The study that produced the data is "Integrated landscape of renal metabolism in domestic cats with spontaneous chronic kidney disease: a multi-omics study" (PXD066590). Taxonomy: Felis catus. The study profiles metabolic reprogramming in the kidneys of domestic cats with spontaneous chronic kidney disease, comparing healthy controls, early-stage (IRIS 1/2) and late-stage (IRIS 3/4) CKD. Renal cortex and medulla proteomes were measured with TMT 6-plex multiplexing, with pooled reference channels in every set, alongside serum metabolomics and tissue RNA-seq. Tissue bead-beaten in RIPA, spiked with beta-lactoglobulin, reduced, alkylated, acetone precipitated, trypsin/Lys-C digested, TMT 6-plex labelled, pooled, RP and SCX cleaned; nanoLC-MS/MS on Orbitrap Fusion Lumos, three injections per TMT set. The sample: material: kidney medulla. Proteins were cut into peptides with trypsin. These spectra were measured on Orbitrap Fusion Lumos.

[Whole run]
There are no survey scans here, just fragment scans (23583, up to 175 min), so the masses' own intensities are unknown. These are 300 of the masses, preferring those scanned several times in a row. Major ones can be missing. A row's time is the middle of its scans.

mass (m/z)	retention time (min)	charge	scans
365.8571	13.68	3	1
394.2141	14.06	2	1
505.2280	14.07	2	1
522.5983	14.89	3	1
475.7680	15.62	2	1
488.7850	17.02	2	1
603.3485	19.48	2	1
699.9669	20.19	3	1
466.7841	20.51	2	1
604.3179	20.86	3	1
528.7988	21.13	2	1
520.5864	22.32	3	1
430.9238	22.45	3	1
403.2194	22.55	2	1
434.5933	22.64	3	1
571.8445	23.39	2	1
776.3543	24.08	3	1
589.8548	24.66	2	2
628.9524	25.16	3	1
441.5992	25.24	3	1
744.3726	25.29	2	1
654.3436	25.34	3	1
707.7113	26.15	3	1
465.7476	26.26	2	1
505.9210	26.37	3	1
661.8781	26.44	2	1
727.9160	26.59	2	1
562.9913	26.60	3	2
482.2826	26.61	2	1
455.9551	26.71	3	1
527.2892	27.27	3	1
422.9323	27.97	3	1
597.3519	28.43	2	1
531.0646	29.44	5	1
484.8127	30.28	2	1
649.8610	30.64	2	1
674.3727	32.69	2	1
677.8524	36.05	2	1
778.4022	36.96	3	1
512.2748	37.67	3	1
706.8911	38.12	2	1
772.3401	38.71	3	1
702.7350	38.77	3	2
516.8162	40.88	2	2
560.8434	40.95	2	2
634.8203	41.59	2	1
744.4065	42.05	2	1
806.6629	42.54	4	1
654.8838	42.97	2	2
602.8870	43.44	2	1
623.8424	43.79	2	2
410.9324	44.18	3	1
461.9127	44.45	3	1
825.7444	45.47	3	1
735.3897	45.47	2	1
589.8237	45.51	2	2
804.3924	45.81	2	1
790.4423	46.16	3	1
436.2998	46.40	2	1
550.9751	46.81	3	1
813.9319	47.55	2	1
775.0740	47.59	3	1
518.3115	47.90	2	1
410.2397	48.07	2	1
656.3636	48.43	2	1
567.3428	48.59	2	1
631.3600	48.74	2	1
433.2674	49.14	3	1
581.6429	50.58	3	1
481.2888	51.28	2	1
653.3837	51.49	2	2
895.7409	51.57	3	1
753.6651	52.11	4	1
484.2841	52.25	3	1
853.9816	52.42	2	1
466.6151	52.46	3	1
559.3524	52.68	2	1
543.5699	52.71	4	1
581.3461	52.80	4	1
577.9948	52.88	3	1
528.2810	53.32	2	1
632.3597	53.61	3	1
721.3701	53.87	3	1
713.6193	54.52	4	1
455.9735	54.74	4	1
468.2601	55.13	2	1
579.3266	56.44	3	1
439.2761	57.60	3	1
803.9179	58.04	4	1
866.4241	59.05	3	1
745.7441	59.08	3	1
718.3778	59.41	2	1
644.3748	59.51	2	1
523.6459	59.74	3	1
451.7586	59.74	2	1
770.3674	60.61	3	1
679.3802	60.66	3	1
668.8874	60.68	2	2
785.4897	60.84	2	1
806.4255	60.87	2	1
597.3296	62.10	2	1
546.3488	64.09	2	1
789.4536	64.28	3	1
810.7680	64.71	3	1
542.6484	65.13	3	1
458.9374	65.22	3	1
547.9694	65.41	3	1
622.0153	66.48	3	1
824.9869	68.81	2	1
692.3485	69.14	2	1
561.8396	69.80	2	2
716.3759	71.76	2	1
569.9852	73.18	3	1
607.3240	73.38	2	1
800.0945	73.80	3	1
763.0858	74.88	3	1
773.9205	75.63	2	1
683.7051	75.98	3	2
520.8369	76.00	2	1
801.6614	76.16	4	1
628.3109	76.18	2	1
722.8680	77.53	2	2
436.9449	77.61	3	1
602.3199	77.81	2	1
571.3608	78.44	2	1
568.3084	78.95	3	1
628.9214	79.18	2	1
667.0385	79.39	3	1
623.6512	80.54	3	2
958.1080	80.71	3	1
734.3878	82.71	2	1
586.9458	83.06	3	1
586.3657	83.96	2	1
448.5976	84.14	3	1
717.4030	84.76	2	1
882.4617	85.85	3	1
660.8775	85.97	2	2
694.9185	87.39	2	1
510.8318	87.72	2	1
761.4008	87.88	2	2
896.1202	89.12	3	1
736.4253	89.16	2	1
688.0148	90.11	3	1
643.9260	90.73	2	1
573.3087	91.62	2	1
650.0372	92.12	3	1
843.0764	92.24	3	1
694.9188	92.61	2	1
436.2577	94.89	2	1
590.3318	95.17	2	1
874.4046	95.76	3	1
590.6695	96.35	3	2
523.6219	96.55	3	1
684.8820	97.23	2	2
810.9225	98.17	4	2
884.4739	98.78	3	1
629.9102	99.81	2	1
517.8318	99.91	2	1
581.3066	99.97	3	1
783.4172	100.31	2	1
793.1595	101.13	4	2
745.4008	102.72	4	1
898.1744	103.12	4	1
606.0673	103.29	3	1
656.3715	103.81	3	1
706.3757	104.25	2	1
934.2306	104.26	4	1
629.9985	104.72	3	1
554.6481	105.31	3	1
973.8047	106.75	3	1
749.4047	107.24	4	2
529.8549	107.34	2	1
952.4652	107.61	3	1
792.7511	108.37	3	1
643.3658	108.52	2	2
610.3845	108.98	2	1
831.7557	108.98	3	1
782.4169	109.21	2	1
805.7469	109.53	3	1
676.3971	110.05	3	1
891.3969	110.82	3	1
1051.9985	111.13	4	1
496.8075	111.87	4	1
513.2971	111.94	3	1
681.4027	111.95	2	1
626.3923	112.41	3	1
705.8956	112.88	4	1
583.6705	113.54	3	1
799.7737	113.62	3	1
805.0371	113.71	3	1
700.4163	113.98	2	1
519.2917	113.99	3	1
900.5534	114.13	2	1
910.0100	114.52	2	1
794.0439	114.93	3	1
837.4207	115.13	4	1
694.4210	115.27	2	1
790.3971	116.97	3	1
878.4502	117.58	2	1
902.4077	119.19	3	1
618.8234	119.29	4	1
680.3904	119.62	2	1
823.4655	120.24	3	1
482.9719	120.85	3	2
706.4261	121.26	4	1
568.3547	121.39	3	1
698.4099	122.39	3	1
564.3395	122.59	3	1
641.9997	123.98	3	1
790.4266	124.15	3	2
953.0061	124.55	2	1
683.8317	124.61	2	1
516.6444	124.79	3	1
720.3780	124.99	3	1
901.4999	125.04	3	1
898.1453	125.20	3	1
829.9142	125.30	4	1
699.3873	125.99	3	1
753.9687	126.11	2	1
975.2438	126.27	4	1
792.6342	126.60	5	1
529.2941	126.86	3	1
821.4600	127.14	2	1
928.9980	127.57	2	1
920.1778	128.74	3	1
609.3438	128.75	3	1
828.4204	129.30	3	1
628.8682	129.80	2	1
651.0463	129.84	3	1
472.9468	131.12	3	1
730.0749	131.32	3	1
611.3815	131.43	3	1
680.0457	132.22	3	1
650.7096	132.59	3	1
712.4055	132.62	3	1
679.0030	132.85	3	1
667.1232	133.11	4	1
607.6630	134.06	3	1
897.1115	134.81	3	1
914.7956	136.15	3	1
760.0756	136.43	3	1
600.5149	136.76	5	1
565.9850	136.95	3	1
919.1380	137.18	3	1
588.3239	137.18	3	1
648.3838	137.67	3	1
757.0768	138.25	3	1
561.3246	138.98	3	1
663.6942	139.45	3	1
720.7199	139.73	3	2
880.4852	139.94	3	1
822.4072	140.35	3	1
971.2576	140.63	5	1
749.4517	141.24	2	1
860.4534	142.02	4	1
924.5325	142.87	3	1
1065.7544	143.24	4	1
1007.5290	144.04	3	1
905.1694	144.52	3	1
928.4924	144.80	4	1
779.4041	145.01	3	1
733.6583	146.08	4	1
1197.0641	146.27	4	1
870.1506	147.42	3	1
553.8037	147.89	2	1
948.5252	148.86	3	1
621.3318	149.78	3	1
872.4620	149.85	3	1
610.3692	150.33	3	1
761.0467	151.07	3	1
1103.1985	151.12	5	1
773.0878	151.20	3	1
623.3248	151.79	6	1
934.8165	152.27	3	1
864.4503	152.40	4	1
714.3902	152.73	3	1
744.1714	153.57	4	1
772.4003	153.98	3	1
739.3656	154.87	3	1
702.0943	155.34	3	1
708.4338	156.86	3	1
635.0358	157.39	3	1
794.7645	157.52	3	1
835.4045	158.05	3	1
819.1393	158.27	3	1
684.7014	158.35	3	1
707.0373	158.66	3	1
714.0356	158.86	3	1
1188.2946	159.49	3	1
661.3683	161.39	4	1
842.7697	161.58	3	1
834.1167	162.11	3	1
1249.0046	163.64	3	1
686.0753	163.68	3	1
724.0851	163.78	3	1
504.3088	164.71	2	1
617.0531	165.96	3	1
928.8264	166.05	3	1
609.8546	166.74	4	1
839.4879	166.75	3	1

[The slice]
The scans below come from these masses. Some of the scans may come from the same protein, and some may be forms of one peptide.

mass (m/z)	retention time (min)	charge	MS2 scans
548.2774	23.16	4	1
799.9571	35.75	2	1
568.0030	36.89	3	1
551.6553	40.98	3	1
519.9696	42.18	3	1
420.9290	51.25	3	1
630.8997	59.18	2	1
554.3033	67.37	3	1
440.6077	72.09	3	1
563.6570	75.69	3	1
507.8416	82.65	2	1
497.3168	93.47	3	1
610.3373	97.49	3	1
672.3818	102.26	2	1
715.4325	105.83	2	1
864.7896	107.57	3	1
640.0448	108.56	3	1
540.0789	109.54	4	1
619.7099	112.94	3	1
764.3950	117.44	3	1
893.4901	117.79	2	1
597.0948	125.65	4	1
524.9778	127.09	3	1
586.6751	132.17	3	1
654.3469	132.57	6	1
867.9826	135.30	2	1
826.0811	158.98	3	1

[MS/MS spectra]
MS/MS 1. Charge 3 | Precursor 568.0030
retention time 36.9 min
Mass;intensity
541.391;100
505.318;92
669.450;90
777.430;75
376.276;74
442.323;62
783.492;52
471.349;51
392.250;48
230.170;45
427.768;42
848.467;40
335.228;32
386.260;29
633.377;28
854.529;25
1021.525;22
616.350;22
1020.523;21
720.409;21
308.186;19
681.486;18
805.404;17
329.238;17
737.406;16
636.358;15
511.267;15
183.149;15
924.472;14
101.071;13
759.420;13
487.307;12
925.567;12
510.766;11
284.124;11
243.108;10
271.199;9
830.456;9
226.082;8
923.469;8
Peak labels:
  376.276 y1
  505.318 y2
  633.377 y3
  720.409 y4
  777.430 y5
  848.467 y6
  329.238 b1
  442.323 b2
  541.391 b3
  669.450 b4
  783.492 b5
  854.529 b6
  925.567 b7
  487.307 y2-H2O
  616.350 y3-NH3
  308.186 y3-H2O^2
  759.420 y5-H2O
  830.456 y6-H2O
  243.108 QN internal
  101.071 Q immonium
  230.170 cleaved tag
Match: (tmt)-VLVQNAAGSQEK(tmt) [secure]
From: Talin 1 (TLN1, A0ABI7X3Y4)

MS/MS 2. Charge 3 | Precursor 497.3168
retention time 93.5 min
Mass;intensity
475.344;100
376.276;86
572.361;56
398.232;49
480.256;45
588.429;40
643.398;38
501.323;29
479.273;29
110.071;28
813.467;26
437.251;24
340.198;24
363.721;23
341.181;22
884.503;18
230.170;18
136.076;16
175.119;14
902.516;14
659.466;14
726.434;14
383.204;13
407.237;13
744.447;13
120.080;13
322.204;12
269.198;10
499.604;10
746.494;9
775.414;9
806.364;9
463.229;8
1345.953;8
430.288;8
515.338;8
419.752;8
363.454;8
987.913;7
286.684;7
Peak labels:
  376.276 y1
  475.344 y2
  588.429 y3
  659.466 y4
  746.494 y5
  430.288 b2
  501.323 b3
  572.361 b4
  643.398 b5
  744.447 b6
  902.516 b8
  726.434 b6-H2O
  813.467 b7-H2O
  884.503 b8-H2O
  230.170 cleaved tag
Match: (tmt)-SIAAATSALVK(tmt) [secure]
From: Talin 1 (TLN1, A0ABI7X3Y4)

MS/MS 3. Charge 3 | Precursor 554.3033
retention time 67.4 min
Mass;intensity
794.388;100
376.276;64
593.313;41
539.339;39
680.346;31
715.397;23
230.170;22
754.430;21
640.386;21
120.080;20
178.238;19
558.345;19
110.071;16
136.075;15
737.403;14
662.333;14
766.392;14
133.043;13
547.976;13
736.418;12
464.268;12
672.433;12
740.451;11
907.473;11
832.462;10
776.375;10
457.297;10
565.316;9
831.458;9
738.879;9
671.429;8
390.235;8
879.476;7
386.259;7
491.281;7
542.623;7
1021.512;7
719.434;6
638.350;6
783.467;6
Peak labels:
  376.276 y1
  539.339 y2
  640.386 y3
  754.430 y4
  491.281 y6^2
  464.268 b2
  593.313 b3
  680.346 b4
  794.388 b5
  907.473 b6
  1021.512 b7
  736.418 y4-H2O
  737.403 y4-NH3
  662.333 b4-H2O
  776.375 b5-H2O
  565.316 a3
  766.392 a5
  879.476 a6
  120.080 F immonium
  136.075 Y immonium
  230.170 cleaved tag
Match: (tmt)-SFESNLNTYK(tmt) [secure]
From: ATP-dependent 6-phosphofructokinase (PFKP, A0ABI7YTJ9)

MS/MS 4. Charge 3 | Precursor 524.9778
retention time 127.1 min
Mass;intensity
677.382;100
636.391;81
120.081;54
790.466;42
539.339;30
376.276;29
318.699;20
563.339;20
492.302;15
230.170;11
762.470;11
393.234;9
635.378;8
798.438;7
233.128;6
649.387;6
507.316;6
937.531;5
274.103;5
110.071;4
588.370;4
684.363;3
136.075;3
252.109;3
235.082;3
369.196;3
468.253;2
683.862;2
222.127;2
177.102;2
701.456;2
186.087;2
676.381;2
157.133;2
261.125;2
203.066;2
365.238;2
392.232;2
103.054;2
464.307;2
Peak labels:
  376.276 y1
  539.339 y2
  636.391 y3
  318.699 y3^2
  392.232 y4^2
  393.234 b1
  492.302 b2
  563.339 b3
  677.382 b4
  790.466 b5
  937.531 b6
  365.238 a1
  464.307 a2
  649.387 a4
  762.470 a5
  186.087 AN internal
  233.128 PY-CO internal
  261.125 PY internal
  120.081 F immonium
  136.075 Y immonium
  230.170 cleaved tag
Match: (tmt)-YVANLFPYK(tmt) [secure]
From: inorganic diphosphatase (PPA1, A0ABI7YW96)

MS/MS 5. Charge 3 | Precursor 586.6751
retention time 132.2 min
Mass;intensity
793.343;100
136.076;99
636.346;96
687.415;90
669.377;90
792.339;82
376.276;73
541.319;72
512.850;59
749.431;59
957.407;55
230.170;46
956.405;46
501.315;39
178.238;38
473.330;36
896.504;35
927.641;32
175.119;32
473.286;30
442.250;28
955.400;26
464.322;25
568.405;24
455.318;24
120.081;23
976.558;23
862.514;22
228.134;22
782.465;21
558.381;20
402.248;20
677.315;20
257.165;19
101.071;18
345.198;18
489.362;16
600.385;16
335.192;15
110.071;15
Peak labels:
  175.119 y1
  473.286 y4
  636.346 y5
  749.431 y6
  862.514 y7
  976.558 y8
  345.198 b1
  442.250 b2
  541.319 b3
  669.377 b4
  782.465 b5
  896.504 b6
  101.071 Q immonium
  136.076 Y immonium
  230.170 cleaved tag
Match: (tmt)-DPVQLNLLYVQAR [secure]
From: Talin 1 (TLN1, A0ABI7X3Y4)

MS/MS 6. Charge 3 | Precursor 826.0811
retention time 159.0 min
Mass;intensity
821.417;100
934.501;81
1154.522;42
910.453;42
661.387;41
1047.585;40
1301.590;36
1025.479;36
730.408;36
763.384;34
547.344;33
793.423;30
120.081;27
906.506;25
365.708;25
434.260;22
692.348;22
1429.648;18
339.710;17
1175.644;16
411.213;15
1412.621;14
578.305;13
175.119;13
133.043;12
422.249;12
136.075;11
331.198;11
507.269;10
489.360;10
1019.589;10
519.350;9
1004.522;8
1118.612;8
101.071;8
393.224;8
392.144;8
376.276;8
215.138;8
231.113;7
Peak labels:
  175.119 y1
  393.224 y3
  507.269 y4
  578.305 y5
  692.348 y6
  763.384 y7
  910.453 y8
  1025.479 y9
  1154.522 y10
  1301.590 y11
  1429.648 y12
  434.260 b2
  547.344 b3
  661.387 b4
  821.417 b5
  934.501 b6
  1047.585 b7
  1175.644 b8
  1412.621 y12-NH3
  519.350 a3
  793.423 a5
  906.506 a6
  1019.589 a7
  392.144 FED internal
  101.071 Q immonium
  120.081 F immonium
  133.043 C(cam) immonium
Match: (tmt)-FGINC(cam)LIQFEDFANANAFR [secure]
From: Malic enzyme (ME3, A0ABI7YKI8)

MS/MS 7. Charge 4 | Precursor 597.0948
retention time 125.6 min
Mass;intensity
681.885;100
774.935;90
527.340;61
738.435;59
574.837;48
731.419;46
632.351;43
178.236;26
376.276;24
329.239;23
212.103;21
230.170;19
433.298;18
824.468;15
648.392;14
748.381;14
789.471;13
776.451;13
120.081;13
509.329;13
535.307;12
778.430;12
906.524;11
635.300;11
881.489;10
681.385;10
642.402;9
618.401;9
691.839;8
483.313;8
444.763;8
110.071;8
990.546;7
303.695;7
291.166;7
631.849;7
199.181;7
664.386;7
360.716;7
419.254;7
Peak labels:
  376.276 y1
  618.401 y3
  574.837 y7^2
  632.351 y8^2
  681.885 y9^2
  731.419 y10^2
  774.935 y11^2
  824.468 y12^2
  881.489 y13^2
  329.239 b1
  527.340 b3
  738.435 b5
  509.329 b3-H2O
  906.524 b7-H2O
  212.103 PN internal
  230.170 cleaved tag
Match: (tmt)-VPTPNVSVVDLTC(cam)RLEK(tmt) [secure]
From: Glyceraldehyde-3-phosphate dehydrogenase (GAPDH, Q9N2D5)

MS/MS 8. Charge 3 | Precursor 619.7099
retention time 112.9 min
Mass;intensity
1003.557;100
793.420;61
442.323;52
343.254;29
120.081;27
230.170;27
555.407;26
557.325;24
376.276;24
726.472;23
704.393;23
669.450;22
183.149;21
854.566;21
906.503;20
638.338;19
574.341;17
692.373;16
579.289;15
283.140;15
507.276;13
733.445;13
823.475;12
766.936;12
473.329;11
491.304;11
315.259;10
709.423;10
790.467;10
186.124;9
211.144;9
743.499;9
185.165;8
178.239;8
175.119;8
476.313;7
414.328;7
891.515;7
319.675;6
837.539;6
Peak labels:
  175.119 y1
  579.289 y4
  692.373 y5
  793.420 y6
  906.503 y7
  1003.557 y8
  709.423 y10^2
  854.566 b6
  476.313 b7^2
  837.539 b6-NH3
  185.165 a2
  669.450 K(tmt)PIT internal
  120.081 F immonium
  230.170 cleaved tag
Match: LVINGK(tmt)PITIFQER [secure]
From: Glyceraldehyde-3-phosphate dehydrogenase (GAPDH, Q9N2D5)

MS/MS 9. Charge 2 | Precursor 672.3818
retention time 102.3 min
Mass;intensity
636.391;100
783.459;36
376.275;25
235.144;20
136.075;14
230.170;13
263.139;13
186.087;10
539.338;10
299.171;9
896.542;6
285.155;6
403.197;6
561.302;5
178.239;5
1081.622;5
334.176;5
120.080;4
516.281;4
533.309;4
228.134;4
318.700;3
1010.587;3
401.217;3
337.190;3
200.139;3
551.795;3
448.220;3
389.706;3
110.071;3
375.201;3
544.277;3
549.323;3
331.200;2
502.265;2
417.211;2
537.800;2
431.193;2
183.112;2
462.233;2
Relative to scan 4, the neutral mass is about 229.16 Da lighter. The peaks in common include scan 4's y1, y2 and y3. Moved by the same mass: that scan's b2 to 263.139, b3 to 334.176, b4 to 448.220, b5 to 561.302.
Peak labels:
  376.275 y1
  539.338 y2
  636.391 y3
  783.459 y4
  896.542 y5
  1010.587 y6
  1081.622 y7
  263.139 b2
  334.176 b3
  448.220 b4
  561.302 b5
  431.193 b4-NH3
  544.277 b5-NH3
  235.144 a2
  533.309 a5
  186.087 AN internal
  200.139 NL-CO internal
  228.134 NL internal
  285.155 VAN internal
  299.171 ANL internal
  375.201 NLF internal
  120.080 F immonium
  136.075 Y immonium
  230.170 cleaved tag
Match: YVANLFPYK(tmt) [secure]
From: inorganic diphosphatase (PPA1, A0ABI7YW96)

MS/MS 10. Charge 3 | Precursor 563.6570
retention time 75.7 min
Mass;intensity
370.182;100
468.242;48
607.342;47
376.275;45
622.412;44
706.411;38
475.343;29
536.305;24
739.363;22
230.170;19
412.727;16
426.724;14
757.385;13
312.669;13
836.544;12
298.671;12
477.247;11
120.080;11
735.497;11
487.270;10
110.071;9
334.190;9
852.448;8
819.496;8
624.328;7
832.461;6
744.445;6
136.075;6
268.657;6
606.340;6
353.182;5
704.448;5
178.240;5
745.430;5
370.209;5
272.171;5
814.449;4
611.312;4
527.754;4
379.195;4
Peak labels:
  376.275 y1
  536.305 y2
  268.657 y2^2
  607.342 y3
  706.411 y4
  819.496 y5
  370.209 b4
  757.385 b8
  353.182 b4-NH3
  611.312 b7-H2O
  230.170 cleaved tag
Match: QVAASTAQLLVAC(cam)K(tmt) [secure]
From: Talin 1 (TLN1, A0ABI7X3Y4)

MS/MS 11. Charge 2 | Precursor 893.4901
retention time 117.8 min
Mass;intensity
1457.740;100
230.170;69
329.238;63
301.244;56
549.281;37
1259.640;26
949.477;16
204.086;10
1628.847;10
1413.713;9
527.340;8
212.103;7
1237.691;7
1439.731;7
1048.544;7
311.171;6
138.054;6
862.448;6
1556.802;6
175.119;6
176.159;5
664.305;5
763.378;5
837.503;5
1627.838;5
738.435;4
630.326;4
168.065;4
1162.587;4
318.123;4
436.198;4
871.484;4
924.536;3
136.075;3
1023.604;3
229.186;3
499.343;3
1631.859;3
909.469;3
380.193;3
Compared with scan 7, this peptide measures about 599.38 Da lighter. Shared peaks include scan 7's b1, b3 and b5.
Peak labels:
  175.119 y1
  436.198 y3
  549.281 y4
  664.305 y5
  763.378 y6
  862.448 y7
  949.477 y8
  1048.544 y9
  1162.587 y10
  1259.640 y11
  630.326 y11^2
  1457.740 y13
  329.238 b1
  527.340 b3
  738.435 b5
  837.503 b6
  924.536 b7
  1023.604 b8
  1237.691 b10
  318.123 y2-NH3
  1439.731 y13-H2O
  301.244 a1
  499.343 a3
  212.103 PN internal
  311.171 PNV internal
  230.170 cleaved tag
Match: (tmt)-VPTPNVSVVDLTC(cam)R [secure]
From: Glyceraldehyde-3-phosphate dehydrogenase (GAPDH, Q9N2D5)

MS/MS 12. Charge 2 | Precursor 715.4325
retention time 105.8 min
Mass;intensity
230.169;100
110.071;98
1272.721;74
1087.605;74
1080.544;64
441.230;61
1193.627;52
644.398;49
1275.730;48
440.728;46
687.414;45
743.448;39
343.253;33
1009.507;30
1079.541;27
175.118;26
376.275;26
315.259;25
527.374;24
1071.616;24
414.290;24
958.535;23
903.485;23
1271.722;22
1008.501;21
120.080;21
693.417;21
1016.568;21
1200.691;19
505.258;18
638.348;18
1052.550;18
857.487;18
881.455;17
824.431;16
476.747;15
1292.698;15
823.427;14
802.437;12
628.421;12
Peak labels:
  175.118 y1
  687.414 y6
  802.437 y7
  903.485 y8
  1016.568 y9
  1087.605 y10
  343.253 b1
  414.290 b2
  527.374 b3
  628.421 b4
  743.448 b5
  857.487 b6
  958.535 b7
  1071.616 b8
  315.259 a1
  230.169 cleaved tag
Match: (tmt)-IALTDNTLIAR [secure]
From: Large ribosomal subunit protein uL30 (RPL7, A0ABI7W764)

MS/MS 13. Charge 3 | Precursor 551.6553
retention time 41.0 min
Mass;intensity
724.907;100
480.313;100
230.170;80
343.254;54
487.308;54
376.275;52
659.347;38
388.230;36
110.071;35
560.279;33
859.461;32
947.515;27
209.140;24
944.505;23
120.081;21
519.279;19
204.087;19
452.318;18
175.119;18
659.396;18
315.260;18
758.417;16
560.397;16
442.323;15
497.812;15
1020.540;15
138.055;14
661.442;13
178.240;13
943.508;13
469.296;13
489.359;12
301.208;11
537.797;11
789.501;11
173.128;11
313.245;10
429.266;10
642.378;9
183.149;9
Peak labels:
  175.119 y1
  388.230 y4
  560.279 y6
  659.347 y7
  758.417 y8
  859.461 y9
  487.308 b2
  497.812 b7^2
  469.296 b2-H2O
  230.170 cleaved tag
Match: EK(tmt)PPITVVGDVGGR [secure]
From: Phosphoribosyl pyrophosphate synthetase associated protein 1 (PRPSAP1, A0ABI7Y9D8)

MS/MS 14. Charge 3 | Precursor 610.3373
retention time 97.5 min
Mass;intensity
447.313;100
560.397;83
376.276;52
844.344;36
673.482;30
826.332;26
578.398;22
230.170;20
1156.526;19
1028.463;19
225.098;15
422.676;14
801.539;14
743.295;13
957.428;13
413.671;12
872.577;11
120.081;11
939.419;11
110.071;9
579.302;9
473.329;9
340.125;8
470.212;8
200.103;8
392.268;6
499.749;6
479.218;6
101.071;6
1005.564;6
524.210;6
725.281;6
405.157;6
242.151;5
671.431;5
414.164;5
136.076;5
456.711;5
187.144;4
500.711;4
Peak labels:
  376.276 y1
  447.313 y2
  560.397 y3
  673.482 y4
  801.539 y5
  872.577 y6
  225.098 b2
  340.125 b3
  743.295 b7
  844.344 b8
  422.676 b8^2
  957.428 b9
  479.218 b9^2
  1028.463 b10
  1156.526 b11
  524.210 b5-H2O
  725.281 b7-H2O
  826.332 b8-H2O
  413.671 b8-H2O^2
  414.164 b8-NH3^2
  939.419 b9-H2O
  470.212 b9-H2O^2
  200.103 AQ internal
  242.151 QL internal
  101.071 Q immonium
  110.071 H immonium
  230.170 cleaved tag
Match: SHDTTSNTLAQLLAK(tmt) [secure]
From: Caveolae associated protein 3 (CAVIN3, A0ABI7YX38)

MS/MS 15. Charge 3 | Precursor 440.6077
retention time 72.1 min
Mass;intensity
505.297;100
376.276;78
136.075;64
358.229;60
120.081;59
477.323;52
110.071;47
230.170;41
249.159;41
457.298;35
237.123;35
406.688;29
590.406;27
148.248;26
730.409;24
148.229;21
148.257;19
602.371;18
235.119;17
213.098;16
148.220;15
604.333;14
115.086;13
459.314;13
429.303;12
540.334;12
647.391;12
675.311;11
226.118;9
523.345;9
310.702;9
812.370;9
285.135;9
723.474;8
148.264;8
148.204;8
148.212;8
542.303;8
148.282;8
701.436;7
Peak labels:
  376.276 y1
  477.323 y2
  590.406 y3
  358.229 b1
  505.297 b2
  730.409 b4
  459.314 y2-H2O
  701.436 y4-NH3
  226.118 PQ internal
  120.081 F immonium
  230.170 cleaved tag
Match: (tmt)-QFPQLTK(tmt) [secure]
From: NADH dehydrogenase [ubiquinone] 1 beta subcomplex subunit 2, mitochondrial (NDUFB2, A0ABI7YSD2)

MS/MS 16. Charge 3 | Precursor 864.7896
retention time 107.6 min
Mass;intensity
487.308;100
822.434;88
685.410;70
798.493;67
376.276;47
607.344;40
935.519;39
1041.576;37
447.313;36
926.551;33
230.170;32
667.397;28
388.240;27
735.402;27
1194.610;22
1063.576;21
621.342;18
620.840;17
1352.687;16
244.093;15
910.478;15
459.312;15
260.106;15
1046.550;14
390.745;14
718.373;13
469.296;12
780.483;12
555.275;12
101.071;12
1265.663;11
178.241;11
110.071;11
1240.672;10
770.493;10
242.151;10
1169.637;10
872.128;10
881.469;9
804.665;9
Peak labels:
  376.276 y1
  447.313 y2
  607.344 y3
  735.402 y4
  822.434 y5
  935.519 y6
  1063.576 y7
  1194.610 y8
  1265.663 y9
  1352.687 y10
  388.240 b2
  487.308 b3
  685.410 b5
  798.493 b6
  926.551 b7
  1041.576 b8
  1169.637 b9
  1240.672 b10
  718.373 y4-NH3
  1046.550 y7-NH3
  469.296 b3-H2O
  667.397 b5-H2O
  780.483 b6-H2O
  459.312 a3
  770.493 a6
  242.151 IQ internal
  244.093 QD internal
  260.106 MQ internal
  555.275 PTIQD internal
  101.071 Q immonium
  230.170 cleaved tag
Match: (tmt)-ASVPTIQDQASAMQLSQC(cam)AK(tmt) [secure]
From: Talin 1 (TLN1, A0ABI7X3Y4)

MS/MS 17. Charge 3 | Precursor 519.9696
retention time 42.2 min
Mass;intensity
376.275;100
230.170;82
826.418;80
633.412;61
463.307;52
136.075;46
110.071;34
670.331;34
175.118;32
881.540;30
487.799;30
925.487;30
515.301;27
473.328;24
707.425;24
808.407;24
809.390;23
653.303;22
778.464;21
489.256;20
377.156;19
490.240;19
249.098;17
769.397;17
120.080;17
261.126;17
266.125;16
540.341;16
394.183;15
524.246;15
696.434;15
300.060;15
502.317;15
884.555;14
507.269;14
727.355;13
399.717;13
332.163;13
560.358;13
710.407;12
Peak labels:
  376.275 y1
  463.307 y2
  633.412 y4
  266.125 b2
  394.183 b3
  507.269 b4
  670.331 b5
  769.397 b6
  826.418 b7
  925.487 b8
  502.317 y3-H2O
  249.098 b2-NH3
  377.156 b3-NH3
  489.256 b4-H2O
  490.240 b4-NH3
  653.303 b5-NH3
  808.407 b7-H2O
  809.390 b7-NH3
  110.071 H immonium
  136.075 Y immonium
  230.170 cleaved tag
Match: QHQLYVGVLGSK(tmt) [secure]
From: Dimethylargininase (DDAH1, A0ABI7YPM5)

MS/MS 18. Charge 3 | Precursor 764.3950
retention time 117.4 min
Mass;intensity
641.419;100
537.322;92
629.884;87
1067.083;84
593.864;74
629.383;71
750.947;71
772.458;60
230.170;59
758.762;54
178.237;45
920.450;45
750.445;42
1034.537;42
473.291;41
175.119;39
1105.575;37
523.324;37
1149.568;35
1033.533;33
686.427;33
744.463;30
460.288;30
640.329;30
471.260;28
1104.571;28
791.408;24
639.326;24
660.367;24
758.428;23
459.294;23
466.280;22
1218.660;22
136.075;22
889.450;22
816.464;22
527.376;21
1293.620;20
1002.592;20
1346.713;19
Peak labels:
  175.119 y1
  1149.568 y9
  1293.620 y11
  527.376 b3
  641.419 b4
  772.458 b5
  744.463 a5
  136.075 Y immonium
  230.170 cleaved tag
Match: (tmt)-LIANMPESGPSYEFHLTR [probable]
From: ERO1-like protein alpha (ERO1A, A0ABI7WGJ7)

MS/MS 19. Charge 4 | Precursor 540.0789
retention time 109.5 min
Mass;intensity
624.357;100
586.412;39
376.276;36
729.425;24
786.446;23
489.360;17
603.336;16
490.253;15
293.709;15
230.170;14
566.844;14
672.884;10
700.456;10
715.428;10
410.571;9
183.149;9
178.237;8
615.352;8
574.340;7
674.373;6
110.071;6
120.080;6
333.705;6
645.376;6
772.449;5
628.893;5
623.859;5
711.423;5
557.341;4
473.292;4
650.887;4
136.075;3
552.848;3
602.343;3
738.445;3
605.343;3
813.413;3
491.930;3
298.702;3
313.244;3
Peak labels:
  376.276 y1
  489.360 y2
  586.412 y3
  293.709 y3^2
  700.456 y4
  490.253 b2
  603.336 b3
  674.373 b4
  566.844 b6^2
  624.357 b7^2
  672.884 b8^2
  729.425 b9^2
  786.446 b10^2
  615.352 b7-H2O^2
  473.292 K(tmt)D internal
  574.340 TK(tmt)D internal
  645.376 ATK(tmt)D internal
  230.170 cleaved tag
Match: (tmt)-MEIATK(tmt)DPLNPIK(tmt) [secure]
From: inorganic diphosphatase (PPA1, A0ABI7YW96)

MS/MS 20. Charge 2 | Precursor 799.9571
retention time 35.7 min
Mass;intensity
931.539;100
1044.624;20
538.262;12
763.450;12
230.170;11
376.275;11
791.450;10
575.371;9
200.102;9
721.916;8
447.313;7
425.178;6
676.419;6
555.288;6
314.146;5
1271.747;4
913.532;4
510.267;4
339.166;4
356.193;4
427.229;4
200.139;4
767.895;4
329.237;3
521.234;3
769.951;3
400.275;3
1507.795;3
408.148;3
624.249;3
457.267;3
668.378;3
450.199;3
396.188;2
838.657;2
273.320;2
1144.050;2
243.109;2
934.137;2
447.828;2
Peak labels:
  376.275 y1
  447.313 y2
  575.371 y4
  676.419 y5
  763.450 y6
  931.539 y8
  1044.624 y9
  1271.747 y11
  200.102 b3
  555.288 b6
  668.378 b7
  913.532 y8-H2O
  457.267 y8-H2O^2
  425.178 b5-NH3
  538.262 b6-NH3
  791.450 precursor-NH3^2
  243.109 QN internal
  314.146 AQN internal
  356.193 QNI internal
  427.229 AQNI internal
  230.170 cleaved tag
Match: GAAQNIIPASTGAAK(tmt) [secure]
From: Glyceraldehyde-3-phosphate dehydrogenase (GAPDH, Q9N2D5)

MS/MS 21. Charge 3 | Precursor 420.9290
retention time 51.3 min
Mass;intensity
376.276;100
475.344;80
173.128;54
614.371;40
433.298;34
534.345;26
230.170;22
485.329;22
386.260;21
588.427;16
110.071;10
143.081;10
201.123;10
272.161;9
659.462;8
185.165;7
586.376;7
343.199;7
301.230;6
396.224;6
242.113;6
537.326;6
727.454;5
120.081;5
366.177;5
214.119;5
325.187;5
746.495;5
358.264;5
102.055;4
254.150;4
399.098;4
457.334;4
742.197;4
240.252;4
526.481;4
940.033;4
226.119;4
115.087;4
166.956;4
Compared with scan 2, the neutral mass is about 229.16 Da lighter. Shared peaks include scan 2's y1, y2, y3, y4 and y5. Shifted by that mass: that scan's b2 to 201.123, b3 to 272.161, b4 to 343.199.
Peak labels:
  376.276 y1
  475.344 y2
  588.427 y3
  659.462 y4
  746.495 y5
  201.123 b2
  272.161 b3
  343.199 b4
  358.264 y1-H2O
  457.334 y2-H2O
  254.150 b3-H2O
  325.187 b4-H2O
  396.224 b5-H2O
  173.128 a2
  115.087 AA-CO internal
  143.081 AA internal
  214.119 AAA internal
  230.170 cleaved tag
Match: SIAAATSALVK(tmt) [secure]
From: Talin 1 (TLN1, A0ABI7X3Y4)

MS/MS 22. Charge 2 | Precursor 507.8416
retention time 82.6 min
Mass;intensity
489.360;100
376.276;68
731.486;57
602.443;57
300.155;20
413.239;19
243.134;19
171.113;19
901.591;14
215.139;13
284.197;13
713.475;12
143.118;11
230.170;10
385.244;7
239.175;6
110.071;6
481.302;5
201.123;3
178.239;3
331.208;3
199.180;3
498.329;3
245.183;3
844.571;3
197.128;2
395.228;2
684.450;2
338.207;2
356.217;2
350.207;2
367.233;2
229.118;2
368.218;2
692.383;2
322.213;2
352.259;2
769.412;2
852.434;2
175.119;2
Peak labels: no ion series assigned
Match: unidentified

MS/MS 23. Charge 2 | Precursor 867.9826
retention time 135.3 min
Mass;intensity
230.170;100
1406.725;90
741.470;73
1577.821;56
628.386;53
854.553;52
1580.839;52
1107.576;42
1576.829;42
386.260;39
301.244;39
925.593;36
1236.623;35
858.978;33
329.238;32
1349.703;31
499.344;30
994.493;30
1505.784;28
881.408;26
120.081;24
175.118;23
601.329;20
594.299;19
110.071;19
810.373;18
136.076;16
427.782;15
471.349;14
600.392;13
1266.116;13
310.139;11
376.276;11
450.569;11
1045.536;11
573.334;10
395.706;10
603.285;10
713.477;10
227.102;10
Peak labels:
  175.118 y1
  594.299 y5
  810.373 y7
  881.408 y8
  994.493 y9
  1107.576 y10
  1236.623 y11
  1349.703 y12
  1406.725 y13
  329.238 b1
  386.260 b2
  499.344 b3
  628.386 b4
  741.470 b5
  854.553 b6
  925.593 b7
  301.244 a1
  471.349 a3
  600.392 a4
  713.477 a5
  858.978 precursor-H2O^2
  120.081 F immonium
  230.170 cleaved tag
Match: (tmt)-VGLELIASENFASR [secure]
From: Serine hydroxymethyltransferase (SHMT1, A0ABI7XTY9)

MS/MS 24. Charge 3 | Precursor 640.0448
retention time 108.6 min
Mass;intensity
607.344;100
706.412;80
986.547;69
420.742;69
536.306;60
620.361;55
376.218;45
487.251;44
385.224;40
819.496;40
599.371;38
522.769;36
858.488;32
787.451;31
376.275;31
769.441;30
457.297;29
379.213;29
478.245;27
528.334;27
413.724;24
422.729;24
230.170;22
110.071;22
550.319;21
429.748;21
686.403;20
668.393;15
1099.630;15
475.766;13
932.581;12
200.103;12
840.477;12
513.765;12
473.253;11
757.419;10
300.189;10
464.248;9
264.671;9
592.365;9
Compared with scan 10, the neutral mass is about 229.16 Da heavier. Shared peaks include scan 10's y1, y2, y3, y4 and y5. Moved by the same mass: that scan's b4 to 599.371, b8 to 986.547.
Peak labels:
  376.275 y1
  536.306 y2
  607.344 y3
  706.412 y4
  819.496 y5
  932.581 y6
  457.297 b2
  528.334 b3
  599.371 b4
  686.403 b5
  787.451 b6
  858.488 b7
  986.547 b8
  1099.630 b9
  668.393 b5-H2O
  769.441 b6-H2O
  840.477 b7-H2O
  200.103 AQ internal
  230.170 cleaved tag
Match: (tmt)-QVAASTAQLLVAC(cam)K(tmt) [secure]
From: Talin 1 (TLN1, A0ABI7X3Y4)

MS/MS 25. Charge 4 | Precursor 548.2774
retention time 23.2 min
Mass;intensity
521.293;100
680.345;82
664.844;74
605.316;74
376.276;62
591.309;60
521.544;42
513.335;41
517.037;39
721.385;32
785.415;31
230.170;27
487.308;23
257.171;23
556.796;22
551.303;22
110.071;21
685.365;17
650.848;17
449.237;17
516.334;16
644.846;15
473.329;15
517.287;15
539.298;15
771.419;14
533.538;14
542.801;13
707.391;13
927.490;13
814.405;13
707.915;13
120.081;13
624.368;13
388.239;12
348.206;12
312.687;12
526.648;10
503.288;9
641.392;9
Peak labels:
  449.237 y3
  685.365 y5
  814.405 y6
  927.490 y7
  605.316 y10^2
  388.239 b2
  551.303 b3
  680.345 b4
  110.071 H immonium
  230.170 cleaved tag
Match: (tmt)-ASYEVSDPGQLEHVHHR [secure]
From: ATP-dependent 6-phosphofructokinase (PFKP, A0ABI7YTJ9)

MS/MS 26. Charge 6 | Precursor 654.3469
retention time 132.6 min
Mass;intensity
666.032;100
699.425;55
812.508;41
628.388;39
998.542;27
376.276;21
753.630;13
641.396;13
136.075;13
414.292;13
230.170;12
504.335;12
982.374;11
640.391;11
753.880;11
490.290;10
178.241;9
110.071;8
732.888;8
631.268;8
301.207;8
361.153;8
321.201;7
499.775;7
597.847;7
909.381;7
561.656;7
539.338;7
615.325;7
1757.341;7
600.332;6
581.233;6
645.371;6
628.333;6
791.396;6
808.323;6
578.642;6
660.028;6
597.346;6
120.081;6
Peak labels:
  376.276 y1
  504.335 y2
  641.396 y3
  321.201 y3^2
  490.290 y7^3
  561.656 y9^3
  998.542 y12^2
  666.032 y12^3
  301.207 b1
  414.292 b2
  628.388 b4
  699.425 b5
  812.508 b6
  110.071 H immonium
  120.081 F immonium
  230.170 cleaved tag
Match: (tmt)-AIVDALPPPC(cam)ESAC(cam)TIPTDVDK(tmt)WFHHQK(tmt) picked at isotope +1 [probable]
From: inorganic diphosphatase (PPA1, A0ABI7YW96)

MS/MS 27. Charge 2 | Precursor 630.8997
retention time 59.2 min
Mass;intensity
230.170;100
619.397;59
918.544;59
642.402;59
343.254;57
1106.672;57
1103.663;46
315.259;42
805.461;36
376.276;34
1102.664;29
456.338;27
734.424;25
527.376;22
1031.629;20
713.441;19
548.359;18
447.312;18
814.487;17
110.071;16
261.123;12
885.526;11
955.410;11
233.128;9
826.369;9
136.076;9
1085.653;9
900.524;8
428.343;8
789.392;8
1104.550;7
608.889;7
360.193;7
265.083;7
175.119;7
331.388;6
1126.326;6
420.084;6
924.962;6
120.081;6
Peak labels:
  376.276 y1
  447.312 y2
  548.359 y3
  619.397 y4
  734.424 y5
  805.461 y6
  918.544 y7
  343.254 b1
  456.338 b2
  527.376 b3
  642.402 b4
  713.441 b5
  814.487 b6
  885.526 b7
  315.259 a1
  428.343 a2
  230.170 cleaved tag
Match: (tmt)-ILADATAK(tmt) [secure]
From: Talin 1 (TLN1, A0ABI7X3Y4)

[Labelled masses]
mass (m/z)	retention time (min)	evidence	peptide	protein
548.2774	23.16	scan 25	(tmt)-ASYEVSDPGQLEHVHHR	PFKP
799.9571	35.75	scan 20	GAAQNIIPASTGAAK(tmt)	GAPDH
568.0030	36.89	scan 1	(tmt)-VLVQNAAGSQEK(tmt)	TLN1
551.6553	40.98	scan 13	EK(tmt)PPITVVGDVGGR	PRPSAP1
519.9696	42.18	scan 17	QHQLYVGVLGSK(tmt)	DDAH1
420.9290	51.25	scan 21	SIAAATSALVK(tmt)	TLN1
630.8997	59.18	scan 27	(tmt)-ILADATAK(tmt)	TLN1
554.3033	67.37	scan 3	(tmt)-SFESNLNTYK(tmt)	PFKP
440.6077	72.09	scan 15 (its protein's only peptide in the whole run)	(tmt)-QFPQLTK(tmt)	NDUFB2 (rests on one peptide)
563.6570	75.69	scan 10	QVAASTAQLLVAC(cam)K(tmt)	TLN1
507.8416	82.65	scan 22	unassigned	-
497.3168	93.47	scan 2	(tmt)-SIAAATSALVK(tmt)	TLN1
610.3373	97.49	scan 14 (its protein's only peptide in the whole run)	SHDTTSNTLAQLLAK(tmt)	CAVIN3 (rests on one peptide)
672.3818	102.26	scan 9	YVANLFPYK(tmt)	PPA1
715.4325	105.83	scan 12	(tmt)-IALTDNTLIAR	RPL7
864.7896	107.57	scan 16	(tmt)-ASVPTIQDQASAMQLSQC(cam)AK(tmt)	TLN1
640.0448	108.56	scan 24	(tmt)-QVAASTAQLLVAC(cam)K(tmt)	TLN1
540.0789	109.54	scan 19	(tmt)-MEIATK(tmt)DPLNPIK(tmt)	PPA1
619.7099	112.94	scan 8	LVINGK(tmt)PITIFQER	GAPDH
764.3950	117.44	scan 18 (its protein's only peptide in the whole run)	(tmt)-LIANMPESGPSYEFHLTR	ERO1A (rests on one peptide)
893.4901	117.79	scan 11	(tmt)-VPTPNVSVVDLTC(cam)R	GAPDH
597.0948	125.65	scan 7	(tmt)-VPTPNVSVVDLTC(cam)RLEK(tmt)	GAPDH
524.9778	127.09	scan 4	(tmt)-YVANLFPYK(tmt)	PPA1
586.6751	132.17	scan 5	(tmt)-DPVQLNLLYVQAR	TLN1
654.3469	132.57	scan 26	(tmt)-AIVDALPPPC(cam)ESAC(cam)TIPTDVDK(tmt)WFHHQK(tmt) picked at isotope +1	PPA1
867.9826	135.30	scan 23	(tmt)-VGLELIASENFASR	SHMT1
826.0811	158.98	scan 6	(tmt)-FGINC(cam)LIQFEDFANANAFR	ME3

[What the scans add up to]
- Scans 1, 2, 5, 10, 16, 21, 24 and 27: 6 peptides of Talin 1 (TLN1, A0ABI7X3Y4). These scans cover residues 208-220, 879-886, 1023-1042, 2049-2060, 2368-2378 and 2447-2460 of its 2558 residues.
- Scans 3 and 25: 2 peptides of ATP-dependent 6-phosphofructokinase (PFKP, A0ABI7YTJ9). These scans cover residues 518-527 and 949-965 of its 973 residues.
- Scans 4, 9, 19 and 26: 3 peptides of inorganic diphosphatase (PPA1, A0ABI7YW96). These scans cover residues 58-70, 80-88 and 261-288 of its 289 residues.
- Scans 7, 8, 11 and 20: 4 peptides of Glyceraldehyde-3-phosphate dehydrogenase (GAPDH, Q9N2D5). These scans cover residues 65-78, 199-213 and 233-249 of its 333 residues.